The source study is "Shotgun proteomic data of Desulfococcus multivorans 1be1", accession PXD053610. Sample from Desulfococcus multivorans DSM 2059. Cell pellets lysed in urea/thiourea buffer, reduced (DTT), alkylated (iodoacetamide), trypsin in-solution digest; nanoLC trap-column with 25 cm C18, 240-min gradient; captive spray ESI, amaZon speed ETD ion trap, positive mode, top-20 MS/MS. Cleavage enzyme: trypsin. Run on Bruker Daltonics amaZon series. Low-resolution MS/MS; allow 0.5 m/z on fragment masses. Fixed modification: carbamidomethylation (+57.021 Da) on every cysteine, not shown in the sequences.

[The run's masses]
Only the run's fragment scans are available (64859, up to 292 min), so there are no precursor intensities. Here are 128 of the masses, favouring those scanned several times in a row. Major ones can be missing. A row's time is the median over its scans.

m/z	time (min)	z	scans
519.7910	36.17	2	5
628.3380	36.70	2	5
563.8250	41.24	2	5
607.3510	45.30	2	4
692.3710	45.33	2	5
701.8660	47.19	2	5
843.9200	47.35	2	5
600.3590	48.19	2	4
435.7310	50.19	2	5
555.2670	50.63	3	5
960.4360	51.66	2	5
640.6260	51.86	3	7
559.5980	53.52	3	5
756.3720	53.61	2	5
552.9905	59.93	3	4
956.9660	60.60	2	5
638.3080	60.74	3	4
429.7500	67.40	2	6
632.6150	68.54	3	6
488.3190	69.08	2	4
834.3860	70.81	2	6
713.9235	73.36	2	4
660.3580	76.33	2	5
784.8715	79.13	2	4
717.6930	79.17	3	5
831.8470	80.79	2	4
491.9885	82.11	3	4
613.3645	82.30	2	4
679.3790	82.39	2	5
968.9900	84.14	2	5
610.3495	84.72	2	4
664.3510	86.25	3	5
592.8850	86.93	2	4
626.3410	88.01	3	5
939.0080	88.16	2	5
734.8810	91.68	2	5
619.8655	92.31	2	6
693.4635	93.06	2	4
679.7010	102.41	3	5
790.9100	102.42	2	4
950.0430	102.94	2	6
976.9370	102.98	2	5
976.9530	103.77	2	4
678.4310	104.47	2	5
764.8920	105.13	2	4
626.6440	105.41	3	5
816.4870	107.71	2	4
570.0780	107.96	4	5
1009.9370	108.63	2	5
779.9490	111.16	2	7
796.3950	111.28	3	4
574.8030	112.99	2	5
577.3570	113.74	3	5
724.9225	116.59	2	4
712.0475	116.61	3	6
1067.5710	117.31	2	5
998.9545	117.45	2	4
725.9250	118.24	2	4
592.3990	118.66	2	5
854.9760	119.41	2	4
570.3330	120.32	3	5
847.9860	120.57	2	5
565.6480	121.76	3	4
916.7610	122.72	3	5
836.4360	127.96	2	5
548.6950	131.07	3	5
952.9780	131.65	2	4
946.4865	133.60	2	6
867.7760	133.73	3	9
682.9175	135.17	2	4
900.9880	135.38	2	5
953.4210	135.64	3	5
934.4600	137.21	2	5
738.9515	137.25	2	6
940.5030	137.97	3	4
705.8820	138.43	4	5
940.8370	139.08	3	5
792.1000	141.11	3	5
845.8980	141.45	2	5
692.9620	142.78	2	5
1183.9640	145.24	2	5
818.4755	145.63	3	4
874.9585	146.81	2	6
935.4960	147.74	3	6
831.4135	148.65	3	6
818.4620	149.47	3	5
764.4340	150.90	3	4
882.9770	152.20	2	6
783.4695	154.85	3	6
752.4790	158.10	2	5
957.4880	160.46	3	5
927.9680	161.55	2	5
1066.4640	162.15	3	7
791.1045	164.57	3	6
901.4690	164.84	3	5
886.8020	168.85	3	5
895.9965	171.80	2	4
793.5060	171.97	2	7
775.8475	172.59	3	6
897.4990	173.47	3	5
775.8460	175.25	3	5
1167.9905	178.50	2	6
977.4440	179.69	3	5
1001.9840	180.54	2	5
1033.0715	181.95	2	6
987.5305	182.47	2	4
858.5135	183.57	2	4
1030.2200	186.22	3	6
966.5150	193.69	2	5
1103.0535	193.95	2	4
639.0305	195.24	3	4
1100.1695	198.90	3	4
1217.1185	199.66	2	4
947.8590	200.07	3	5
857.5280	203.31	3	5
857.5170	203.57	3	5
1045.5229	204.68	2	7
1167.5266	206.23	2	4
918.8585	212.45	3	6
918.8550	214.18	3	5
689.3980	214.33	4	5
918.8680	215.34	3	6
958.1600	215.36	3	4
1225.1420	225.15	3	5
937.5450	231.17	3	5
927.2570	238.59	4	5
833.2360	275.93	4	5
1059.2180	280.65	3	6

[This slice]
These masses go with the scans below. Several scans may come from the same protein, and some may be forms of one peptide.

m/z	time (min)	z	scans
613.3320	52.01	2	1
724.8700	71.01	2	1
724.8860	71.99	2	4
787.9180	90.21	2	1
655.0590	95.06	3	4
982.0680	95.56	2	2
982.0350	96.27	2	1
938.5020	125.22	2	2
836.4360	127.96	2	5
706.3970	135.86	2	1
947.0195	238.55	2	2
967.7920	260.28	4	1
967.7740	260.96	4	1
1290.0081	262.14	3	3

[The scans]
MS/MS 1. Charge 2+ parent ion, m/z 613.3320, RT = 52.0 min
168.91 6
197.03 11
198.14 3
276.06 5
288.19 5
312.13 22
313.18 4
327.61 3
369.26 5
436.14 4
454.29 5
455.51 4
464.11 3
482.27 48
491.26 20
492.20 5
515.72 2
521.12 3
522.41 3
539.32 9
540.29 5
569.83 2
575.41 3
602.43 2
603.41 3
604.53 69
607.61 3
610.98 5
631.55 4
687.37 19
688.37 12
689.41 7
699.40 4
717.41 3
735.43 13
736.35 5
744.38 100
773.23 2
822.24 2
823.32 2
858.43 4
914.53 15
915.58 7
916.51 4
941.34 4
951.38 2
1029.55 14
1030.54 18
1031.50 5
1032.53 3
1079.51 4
Ranking: {"PVDGLGPVSQEK": 0.99}
From: ATP synthase subunit beta (atpD, S7TQ28)
Fragment assignments: y7 at 744.38, parent-18(2+) at 604.53, b5 at 482.27, b3 at 312.13, y4 at 491.26, y6 at 687.37, y9 at 914.53, y10 at 1029.55, b8 at 735.43, b2 at 197.03, b6 at 539.32, y9 iso1 at 915.58, b8 iso1 at 736.35, y4 iso1 at 492.20, a5 at 454.29, y2 at 276.06, b4 at 369.26, b11 at 1079.51, b8-18 at 717.41

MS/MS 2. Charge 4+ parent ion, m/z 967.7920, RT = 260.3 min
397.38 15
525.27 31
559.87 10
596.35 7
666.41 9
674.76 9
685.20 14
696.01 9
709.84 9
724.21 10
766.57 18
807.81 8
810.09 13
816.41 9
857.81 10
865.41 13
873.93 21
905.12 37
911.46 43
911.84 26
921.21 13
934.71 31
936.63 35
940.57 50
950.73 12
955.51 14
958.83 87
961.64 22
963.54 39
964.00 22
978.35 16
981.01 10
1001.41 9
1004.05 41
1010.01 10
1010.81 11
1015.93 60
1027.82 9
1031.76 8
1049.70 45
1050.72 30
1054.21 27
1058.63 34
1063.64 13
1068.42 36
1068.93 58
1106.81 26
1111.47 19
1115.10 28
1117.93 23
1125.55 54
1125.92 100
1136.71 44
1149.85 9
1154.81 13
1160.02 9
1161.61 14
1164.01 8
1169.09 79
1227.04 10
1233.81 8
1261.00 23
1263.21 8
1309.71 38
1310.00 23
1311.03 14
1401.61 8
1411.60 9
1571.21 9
Ranking: {"LPTILTALLISNPAISDEEDNLVVEVAQHLGDNVVR": 0.90}
From: ATP synthase subunit beta (atpD, S7TQ28)
Fragment assignments: y20(2+) at 1125.92, y21(2+) at 1169.09, y28(3+) at 1015.93, y26(3+) at 940.57, b10 at 1049.70, b11 at 1136.71, y25(3+) at 911.46, parent-18(4+) at 963.54, y24(2+) at 1309.71, y19(2+) at 1068.42, b9 at 936.63, b10 iso1 at 1050.72, b20(2+) at 1054.21, y23(2+) at 1261.00, y27(3+) at 978.35, b12-17 at 1233.81, b10-18 at 1031.76

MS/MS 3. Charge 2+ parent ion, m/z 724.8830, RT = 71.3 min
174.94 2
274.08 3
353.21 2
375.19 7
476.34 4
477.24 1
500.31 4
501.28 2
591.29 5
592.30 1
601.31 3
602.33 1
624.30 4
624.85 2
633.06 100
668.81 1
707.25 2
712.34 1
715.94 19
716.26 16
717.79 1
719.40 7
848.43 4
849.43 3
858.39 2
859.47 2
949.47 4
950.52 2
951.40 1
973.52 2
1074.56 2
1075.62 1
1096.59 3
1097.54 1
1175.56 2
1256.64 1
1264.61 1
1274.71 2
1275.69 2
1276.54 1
Ranking: {"LAPAFTEQDTTVR": 0.99}
From: ATP synthase subunit beta (atpD, S7TQ28)
Fragment assignments: y11(2+) at 633.06, parent-18(2+) at 715.94, y3 at 375.19, y6 at 719.40, y5 at 591.29, y4 at 476.34, b5 at 500.31, y7 at 848.43, y8 at 949.47, b6 at 601.31, y9 at 1096.59, y7 iso1 at 849.43, y2 at 274.08, b9 at 973.52, y8 iso1 at 950.52, b12 at 1274.71, b10 at 1074.56, b5 iso1 at 501.28, b11 at 1175.56, b4 at 353.21, b7-18 at 712.34, y4 iso1 at 477.24, b6 iso1 at 602.33, b10 iso1 at 1075.62, y9 iso1 at 1097.54, b12-18 at 1256.64, y5 iso1 at 592.30

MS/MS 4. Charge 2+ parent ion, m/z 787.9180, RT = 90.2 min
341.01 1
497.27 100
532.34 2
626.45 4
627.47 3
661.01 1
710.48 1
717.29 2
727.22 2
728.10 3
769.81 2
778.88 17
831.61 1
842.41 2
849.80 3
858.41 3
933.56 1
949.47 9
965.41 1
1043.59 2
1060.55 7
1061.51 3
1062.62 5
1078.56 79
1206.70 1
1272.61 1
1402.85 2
Ranking: {"AALIYGQMTEPPGAR": 0.99}
From: ATP synthase subunit beta (atpD, S7TQ28)
Fragment assignments: y5 at 497.27, b10 at 1078.56, parent-18(2+) at 778.88, b9 at 949.47, b10-18 at 1060.55, y6 at 626.45, y8 at 858.41, b7 at 717.29, y7 at 727.22, b5 at 532.34, b12 at 1272.61

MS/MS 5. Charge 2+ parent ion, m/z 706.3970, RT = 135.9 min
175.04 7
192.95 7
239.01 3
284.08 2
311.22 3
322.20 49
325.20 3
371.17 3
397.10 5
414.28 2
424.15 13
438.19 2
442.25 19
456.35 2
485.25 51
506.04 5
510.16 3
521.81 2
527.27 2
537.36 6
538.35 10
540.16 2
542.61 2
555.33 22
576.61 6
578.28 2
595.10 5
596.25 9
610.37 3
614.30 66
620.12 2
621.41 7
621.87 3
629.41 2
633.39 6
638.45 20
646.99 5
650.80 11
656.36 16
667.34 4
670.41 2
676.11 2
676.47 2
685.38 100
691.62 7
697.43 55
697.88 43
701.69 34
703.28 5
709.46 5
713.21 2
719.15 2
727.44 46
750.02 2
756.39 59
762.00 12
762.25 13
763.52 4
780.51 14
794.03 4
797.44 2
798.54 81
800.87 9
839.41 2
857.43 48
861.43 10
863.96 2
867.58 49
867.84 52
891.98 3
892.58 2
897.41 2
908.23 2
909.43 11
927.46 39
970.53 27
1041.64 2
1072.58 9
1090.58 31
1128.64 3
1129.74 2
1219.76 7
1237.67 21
Ranking: {"VALSALTAAEYFR": 0.99}
From: ATP synthase subunit beta (atpD, S7TQ28)
Fragment assignments: y5 at 685.38, b9 at 798.54, y4 at 614.30, y6 at 756.39, parent-18(2+) at 697.43, y3 at 485.25, y2 at 322.20, y7 at 857.43, b8 at 727.44, b10 at 927.46, b11 at 1090.58, y8 at 970.53, b6 at 555.33, b12 at 1237.67, b7-18 at 638.45, b5 at 442.25, b7 at 656.36, b9-18 at 780.51, b5-18 at 424.15, b10-18 at 909.43, b6-17 at 538.35, y4-18 at 596.25, b11-18 at 1072.58, y1 at 175.04, y11(2+) at 621.41, b12-18 at 1219.76, b6-18 at 537.36, b8-18 at 709.46, y5-18 at 667.34, b4 at 371.17, y10 at 1128.64, y9 at 1041.64, a5 at 414.28, y7-18 at 839.41, y10 iso1 at 1129.74

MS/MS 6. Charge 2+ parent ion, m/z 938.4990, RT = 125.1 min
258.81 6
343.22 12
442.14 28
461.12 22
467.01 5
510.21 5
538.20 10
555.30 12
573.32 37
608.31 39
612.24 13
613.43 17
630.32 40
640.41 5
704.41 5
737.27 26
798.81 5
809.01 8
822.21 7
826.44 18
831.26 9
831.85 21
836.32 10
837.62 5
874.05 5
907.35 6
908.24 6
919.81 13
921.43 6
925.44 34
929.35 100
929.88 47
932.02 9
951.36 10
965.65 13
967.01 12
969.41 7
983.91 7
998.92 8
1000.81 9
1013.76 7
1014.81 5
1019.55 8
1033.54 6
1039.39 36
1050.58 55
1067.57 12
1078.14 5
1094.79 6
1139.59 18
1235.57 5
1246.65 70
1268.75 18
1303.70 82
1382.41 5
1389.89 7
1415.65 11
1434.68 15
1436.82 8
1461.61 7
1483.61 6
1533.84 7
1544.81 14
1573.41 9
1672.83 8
Ranking: {"ITQVMGPVVDVEFEQGK": 0.99}
From: ATP synthase subunit beta (atpD, S7TQ28)
Fragment assignments: parent-18(2+) at 929.35, y12 at 1303.70, y11 at 1246.65, y9 at 1050.58, b6 at 630.32, y5 at 608.31, b5 at 573.32, b9 at 925.44, b4 at 442.14, y6 at 737.27, y4 at 461.12, y15(2+) at 831.85, b8 at 826.44, b12 at 1268.75, b11 at 1139.59, b6-17 at 613.43, y13 at 1434.68, b14 at 1544.81, b6-18 at 612.24, b3 at 343.22, b5-18 at 555.30, b13 at 1415.65, y8 at 951.36, y7 at 836.32, b15 at 1672.83, y14 at 1533.84, y9-17 at 1033.54

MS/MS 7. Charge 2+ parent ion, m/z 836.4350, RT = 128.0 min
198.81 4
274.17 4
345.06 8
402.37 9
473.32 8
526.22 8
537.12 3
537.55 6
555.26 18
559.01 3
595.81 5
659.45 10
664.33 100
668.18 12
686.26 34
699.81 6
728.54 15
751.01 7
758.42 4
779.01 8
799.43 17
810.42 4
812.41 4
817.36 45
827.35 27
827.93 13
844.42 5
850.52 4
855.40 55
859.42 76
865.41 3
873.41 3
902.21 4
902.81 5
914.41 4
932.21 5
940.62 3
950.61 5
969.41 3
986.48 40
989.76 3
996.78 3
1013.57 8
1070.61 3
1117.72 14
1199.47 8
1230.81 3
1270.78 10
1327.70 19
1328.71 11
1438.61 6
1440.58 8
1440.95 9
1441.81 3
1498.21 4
Ranking: {"DTGAPIMMPVGEAGLGR": 0.99}
From: ATP synthase subunit beta (atpD, S7TQ28)
Fragment assignments: y13(2+) at 664.33, y9 at 855.40, b8 at 817.36, y10 at 986.48, b7 at 686.26, parent-18(2+) at 827.35, y13 or b14 at 1327.70, b6 at 555.26, b8-18 at 799.43, y15(2+) at 728.54, y11 at 1117.72, b7-18 at 668.18, b13 at 1270.78, y7 at 659.45, b15 at 1440.95, y4 at 402.37, b4 at 345.06, b12 at 1199.47, y5 at 473.32, y16(2+) at 779.01, b10 at 1013.57, y15-17 at 1438.61, y14(2+) at 699.81, y8 at 758.42, b9 at 914.41, b3 at 274.17, y10-17 at 969.41, y12 at 1230.81, b15 iso1 at 1441.81, b11 at 1070.61, b6-18 at 537.12

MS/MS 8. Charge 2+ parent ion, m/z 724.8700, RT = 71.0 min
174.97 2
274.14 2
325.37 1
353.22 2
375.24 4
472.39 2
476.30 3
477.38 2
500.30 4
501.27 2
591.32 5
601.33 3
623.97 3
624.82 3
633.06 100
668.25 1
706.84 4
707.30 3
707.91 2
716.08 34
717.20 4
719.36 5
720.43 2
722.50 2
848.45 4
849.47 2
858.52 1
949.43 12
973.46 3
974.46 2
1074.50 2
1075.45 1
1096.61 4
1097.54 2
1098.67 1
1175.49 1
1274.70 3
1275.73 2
Same precursor as scan 3 and at about the same time. The peaks in common include that scan's y3, y4, y5, y6, y7, y8, y9 and y11(2+).
Ranking: {"LAPAFTEQDTTVR": 0.99}
From: ATP synthase subunit beta (atpD, S7TQ28)
Fragment assignments: y11(2+) at 633.06, parent-18(2+) at 716.08, y8 at 949.43, y6 at 719.36, y5 at 591.32, b5 at 500.30, y7 at 848.45, y3 at 375.24, y9 at 1096.61, y4 at 476.30, b12 at 1274.70, b6 at 601.33, y11-18(2+) at 623.97, b9 at 973.46, b12 iso1 at 1275.73, y2 at 274.14, b10 at 1074.50, y9 iso1 at 1097.54, b5 iso1 at 501.27, y7 iso1 at 849.47, b4 at 353.22, y6 iso1 at 720.43, b8 at 858.52, b10 iso1 at 1075.45, b11 at 1175.49

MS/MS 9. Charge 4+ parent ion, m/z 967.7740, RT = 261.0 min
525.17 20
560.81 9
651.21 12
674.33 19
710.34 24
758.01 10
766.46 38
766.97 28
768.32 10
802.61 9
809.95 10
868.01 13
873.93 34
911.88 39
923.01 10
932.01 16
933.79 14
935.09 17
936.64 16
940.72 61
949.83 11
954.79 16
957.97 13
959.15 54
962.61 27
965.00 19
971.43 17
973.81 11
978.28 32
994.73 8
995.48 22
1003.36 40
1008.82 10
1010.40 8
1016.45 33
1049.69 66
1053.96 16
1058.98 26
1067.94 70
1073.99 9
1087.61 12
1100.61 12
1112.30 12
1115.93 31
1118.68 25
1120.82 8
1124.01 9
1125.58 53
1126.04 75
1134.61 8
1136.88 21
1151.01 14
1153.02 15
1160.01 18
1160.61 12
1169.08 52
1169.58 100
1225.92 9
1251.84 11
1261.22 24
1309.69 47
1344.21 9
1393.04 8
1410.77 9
The same precursor as scan 2. The peaks in common include scan 2's y19(2+), y20(2+), y21(2+), y23(2+), y24(2+), y25(3+), y26(3+) and y27(3+).
Ranking: {"LPTILTALLISNPAISDEEDNLVVEVAQHLGDNVVR": 0.90}
From: ATP synthase subunit beta (atpD, S7TQ28)
Fragment assignments: y20(2+) at 1126.04, y19(2+) at 1067.94, b10 at 1049.69, y26(3+) at 940.72, y21(2+) at 1169.08, y24(2+) at 1309.69, y18(2+) at 1003.36, y25(3+) at 911.88, y27(3+) at 978.28, b11-18 at 1118.68, y23(2+) at 1261.22, b7 at 710.34, b11 at 1136.88, b9 at 936.64, b20(2+) or y29(3+) at 1053.96, b18(2+) at 932.01, y22(2+) at 1225.92

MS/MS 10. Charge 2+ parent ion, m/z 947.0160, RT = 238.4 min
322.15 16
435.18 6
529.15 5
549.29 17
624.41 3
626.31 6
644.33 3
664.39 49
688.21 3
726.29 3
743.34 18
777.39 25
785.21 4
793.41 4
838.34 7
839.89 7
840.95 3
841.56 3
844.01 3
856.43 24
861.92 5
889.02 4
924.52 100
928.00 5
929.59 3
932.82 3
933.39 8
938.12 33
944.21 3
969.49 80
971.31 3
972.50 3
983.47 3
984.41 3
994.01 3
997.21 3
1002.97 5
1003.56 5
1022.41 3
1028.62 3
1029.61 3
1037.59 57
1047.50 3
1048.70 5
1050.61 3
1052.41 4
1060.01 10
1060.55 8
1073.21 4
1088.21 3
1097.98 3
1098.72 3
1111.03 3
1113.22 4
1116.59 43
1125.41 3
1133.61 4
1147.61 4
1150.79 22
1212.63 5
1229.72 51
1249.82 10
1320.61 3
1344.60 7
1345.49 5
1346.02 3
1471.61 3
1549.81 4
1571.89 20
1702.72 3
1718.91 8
Ranking: {"DVEGQDVLIFIDNIFR": 0.99}
From: ATP synthase subunit beta (atpD, S7TQ28)
Fragment assignments: y7 at 924.52, b9 at 969.49, y8 at 1037.59, b11 at 1229.72, y5 at 664.39, b10 at 1116.59, parent-18(2+) at 938.12, y6 at 777.39, b8 at 856.43, y9 at 1150.79, b14 at 1571.89, b7 at 743.34, y4 at 549.29, y2 at 322.15, y10 at 1249.82, b15 at 1718.91, b12 at 1344.60, b8-18 at 838.34, b6-18 at 626.31, y3 at 435.18, b12 iso1 at 1345.49, b5 at 529.15, b11-17 at 1212.63, y13 at 1549.81, y9-17 at 1133.61, b7-17 at 726.29, b6 at 644.33

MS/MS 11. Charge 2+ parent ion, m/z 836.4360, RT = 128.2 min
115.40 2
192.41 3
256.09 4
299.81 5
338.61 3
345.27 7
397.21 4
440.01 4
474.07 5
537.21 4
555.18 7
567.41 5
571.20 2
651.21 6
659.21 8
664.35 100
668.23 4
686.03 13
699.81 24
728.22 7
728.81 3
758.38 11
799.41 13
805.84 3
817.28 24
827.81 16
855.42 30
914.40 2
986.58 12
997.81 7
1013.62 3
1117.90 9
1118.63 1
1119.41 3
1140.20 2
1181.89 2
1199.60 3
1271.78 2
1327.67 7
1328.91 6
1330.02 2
The same precursor as scan 7 and at about the same time. Recurring here: scan 7's b10, b12, y7, y8, y9, y10, y13(2+) and y14(2+).
Ranking: {"DTGAPIMMPVGEAGLGR": 0.99}
From: ATP synthase subunit beta (atpD, S7TQ28)
Fragment assignments: y13(2+) at 664.35, y9 at 855.42, y14(2+) at 699.81, b8 at 817.28, b8-18 at 799.41, b7 at 686.03, y10 at 986.58, y8 at 758.38, y7 at 659.21, b6 at 555.18, b7-18 at 668.23, b6-18 at 537.21, b3-18 at 256.09, b12 at 1199.60, b10 at 1013.62, b9 at 914.40

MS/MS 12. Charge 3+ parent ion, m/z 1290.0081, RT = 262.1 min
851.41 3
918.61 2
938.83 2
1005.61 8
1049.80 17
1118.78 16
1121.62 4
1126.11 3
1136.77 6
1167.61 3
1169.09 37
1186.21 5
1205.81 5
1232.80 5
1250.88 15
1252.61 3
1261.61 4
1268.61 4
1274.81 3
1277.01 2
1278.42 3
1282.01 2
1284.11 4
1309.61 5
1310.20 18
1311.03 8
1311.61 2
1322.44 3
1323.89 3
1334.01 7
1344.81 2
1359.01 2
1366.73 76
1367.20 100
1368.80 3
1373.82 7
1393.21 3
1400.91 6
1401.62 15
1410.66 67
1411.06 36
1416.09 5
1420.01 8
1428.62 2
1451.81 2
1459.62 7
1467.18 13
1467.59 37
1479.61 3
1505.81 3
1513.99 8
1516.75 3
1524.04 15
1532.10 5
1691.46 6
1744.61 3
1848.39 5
Same neutral mass as scan 9, in a different charge state. Shared peaks include scan 9's b10, b11 and y21(2+).
Ranking: {"LPTILTALLISNPAISDEEDNLVVEVAQHLGDNVVR": 0.60}
From: ATP synthase subunit beta (atpD, S7TQ28), if the peptide is right
Fragment assignments: y25(2+) at 1366.73, y26(2+) at 1410.66, y21(2+) at 1169.09, b10 at 1049.80, b11-18 at 1118.78, b12 at 1250.88, y27(2+) at 1467.18, b15-18 at 1513.99, b14-18 at 1400.91, b32(2+) at 1691.46, b11 at 1136.77, b12-18 at 1232.80, b15 at 1532.10, b9-18 at 918.61

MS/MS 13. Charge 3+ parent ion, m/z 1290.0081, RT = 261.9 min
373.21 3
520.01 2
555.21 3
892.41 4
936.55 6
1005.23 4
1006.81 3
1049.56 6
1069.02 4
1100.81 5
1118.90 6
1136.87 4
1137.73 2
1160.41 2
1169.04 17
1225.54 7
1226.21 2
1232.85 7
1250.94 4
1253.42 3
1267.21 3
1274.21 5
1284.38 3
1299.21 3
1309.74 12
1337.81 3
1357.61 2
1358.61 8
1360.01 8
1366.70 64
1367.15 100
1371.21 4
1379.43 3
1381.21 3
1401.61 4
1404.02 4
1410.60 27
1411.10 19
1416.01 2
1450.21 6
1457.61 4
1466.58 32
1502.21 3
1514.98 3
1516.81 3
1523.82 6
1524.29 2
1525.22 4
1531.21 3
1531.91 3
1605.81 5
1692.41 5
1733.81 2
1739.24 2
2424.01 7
Same neutral mass as scan 9, in a different charge state. The peaks in common include that scan's b9, b10, b11, y21(2+), y22(2+) and y24(2+).
Ranking: {"LPTILTALLISNPAISDEEDNLVVEVAQHLGDNVVR": 0.90}
From: ATP synthase subunit beta (atpD, S7TQ28)
Fragment assignments: y25(2+) at 1367.15, y27(2+) at 1466.58, y26(2+) at 1410.60, y21(2+) at 1169.04, y24(2+) at 1309.74, y25-17(2+) at 1358.61, y22(2+) at 1225.54, b12-18 at 1232.85, b9 at 936.55, b10 at 1049.56, b11 at 1136.87, y8-17 at 892.41, b12 at 1250.94, y3 at 373.21, b15 at 1531.91, y14-18 at 1516.81, b11 iso1 at 1137.73, y25-18(2+) at 1357.61, b17 at 1733.81

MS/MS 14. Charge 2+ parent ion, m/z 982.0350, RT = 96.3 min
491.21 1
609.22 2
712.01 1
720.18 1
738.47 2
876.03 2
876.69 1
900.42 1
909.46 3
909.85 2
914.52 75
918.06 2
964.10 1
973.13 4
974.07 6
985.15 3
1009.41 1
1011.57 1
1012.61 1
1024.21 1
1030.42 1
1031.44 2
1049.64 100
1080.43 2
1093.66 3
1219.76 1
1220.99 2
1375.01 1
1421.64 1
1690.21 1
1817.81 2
Against scan 1, the neutral mass is about 737.41 Da heavier. Shared peaks include that scan's y9. Moved by the same mass: that scan's b3 to 1049.64 (b10 here), b5 to 1219.76 (b12 here).
Ranking: {"VLNVVGRPVDGLGPVSQEK": 0.90}
From: ATP synthase subunit beta (atpD, S7TQ28)
Fragment assignments: b10 at 1049.64, y9 at 914.52, parent-18(2+) at 973.13, y17(2+) at 876.03, b7 at 738.47, y10-18 at 1011.57, b12 at 1219.76

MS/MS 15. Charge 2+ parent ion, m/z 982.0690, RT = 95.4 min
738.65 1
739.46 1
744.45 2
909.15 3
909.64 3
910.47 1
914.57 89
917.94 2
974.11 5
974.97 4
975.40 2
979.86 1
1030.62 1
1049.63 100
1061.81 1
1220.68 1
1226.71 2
Compared with scan 1, the neutral mass is about 737.47 Da heavier. The peaks in common include scan 1's y7 and y9. Shifted by that mass: that scan's b3 to 1049.63 (b10 here).
Ranking: {"VLNVVGRPVDGLGPVSQEK": 0.60}
From: ATP synthase subunit beta (atpD, S7TQ28), if the peptide is right
Fragment assignments: b10 at 1049.63, y9 at 914.57, b18(2+) at 909.15, y7 at 744.45

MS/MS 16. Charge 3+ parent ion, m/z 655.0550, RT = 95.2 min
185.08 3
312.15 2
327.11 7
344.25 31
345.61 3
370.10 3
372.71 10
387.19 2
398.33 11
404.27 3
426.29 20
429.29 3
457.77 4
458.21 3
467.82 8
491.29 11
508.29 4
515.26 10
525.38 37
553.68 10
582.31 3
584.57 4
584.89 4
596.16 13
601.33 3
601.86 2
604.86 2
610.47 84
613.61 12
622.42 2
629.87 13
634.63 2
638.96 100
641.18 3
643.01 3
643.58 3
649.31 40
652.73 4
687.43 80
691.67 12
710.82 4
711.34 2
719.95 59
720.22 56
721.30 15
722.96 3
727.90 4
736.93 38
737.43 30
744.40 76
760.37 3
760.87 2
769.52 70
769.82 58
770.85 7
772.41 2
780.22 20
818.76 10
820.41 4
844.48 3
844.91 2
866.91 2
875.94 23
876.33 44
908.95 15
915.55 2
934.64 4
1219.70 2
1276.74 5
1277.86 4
Compared with scan 1, the neutral mass is about 737.49 Da heavier. Shared peaks include scan 1's y4, y6 and y7. Moved by the same mass: that scan's b2 to 934.64 (b9 here), b5 to 1219.70 (b12 here), b6 to 1276.74 (b13 here).
Ranking: {"VLNVVGRPVDGLGPVSQEK": 0.99}
From: ATP synthase subunit beta (atpD, S7TQ28)
Fragment assignments: b13(2+) at 638.96, b12(2+) at 610.47, y6 at 687.43, y7 at 744.40, y15(2+) at 769.52, y14(2+) at 719.95, y17(2+) at 876.33, parent-18(3+) at 649.31, b15(2+) at 736.93, b5 or b10(2+) at 525.38, y6(2+) at 344.25, b4 at 426.29, b18(2+) at 908.95, b13-18(2+) at 629.87, y12(2+) at 613.61, y13(2+) at 691.67, y4 at 491.29, a4 at 398.33, y16(2+) at 818.76, y10(2+) at 515.26, b11(2+) at 553.68, y7(2+) at 372.71, b9(2+) at 467.82, b3 at 327.11, b13 at 1276.74, b13 iso1 at 1277.86, b9 at 934.64, y9(2+) at 457.77, y3 at 404.27, y8(2+) at 429.29, b17(2+) at 844.48, b6 at 582.31, b12 at 1219.70, y3-17 at 387.19

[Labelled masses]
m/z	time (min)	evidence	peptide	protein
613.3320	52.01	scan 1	PVDGLGPVSQEK	atpD
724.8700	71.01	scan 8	LAPAFTEQDTTVR	atpD
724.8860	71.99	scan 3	LAPAFTEQDTTVR	atpD
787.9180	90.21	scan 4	AALIYGQMTEPPGAR	atpD
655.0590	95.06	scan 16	VLNVVGRPVDGLGPVSQEK	atpD
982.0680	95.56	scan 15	VLNVVGRPVDGLGPVSQEK (uncertain)	atpD, if the peptide is right
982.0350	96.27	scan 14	VLNVVGRPVDGLGPVSQEK	atpD
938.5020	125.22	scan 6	ITQVMGPVVDVEFEQGK	atpD
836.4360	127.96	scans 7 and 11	DTGAPIMMPVGEAGLGR	atpD
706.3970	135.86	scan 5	VALSALTAAEYFR	atpD
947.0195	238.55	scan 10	DVEGQDVLIFIDNIFR	atpD
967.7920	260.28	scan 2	LPTILTALLISNPAISDEEDNLVVEVAQHLGDNVVR	atpD
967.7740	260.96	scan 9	LPTILTALLISNPAISDEEDNLVVEVAQHLGDNVVR	atpD
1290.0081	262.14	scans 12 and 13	LPTILTALLISNPAISDEEDNLVVEVAQHLGDNVVR	atpD

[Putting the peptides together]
- Scans 1, 2, 3, 4, 5, 6, 7, 8, 9, 10, 11, 13, 14 and 16: 9 peptides of ATP synthase subunit beta (atpD, S7TQ28). These scans cover residues 8-60, 78-113, 120-132, 210-224 and 227-255 of its 471 residues. Scans 12 and 15 may belong here too.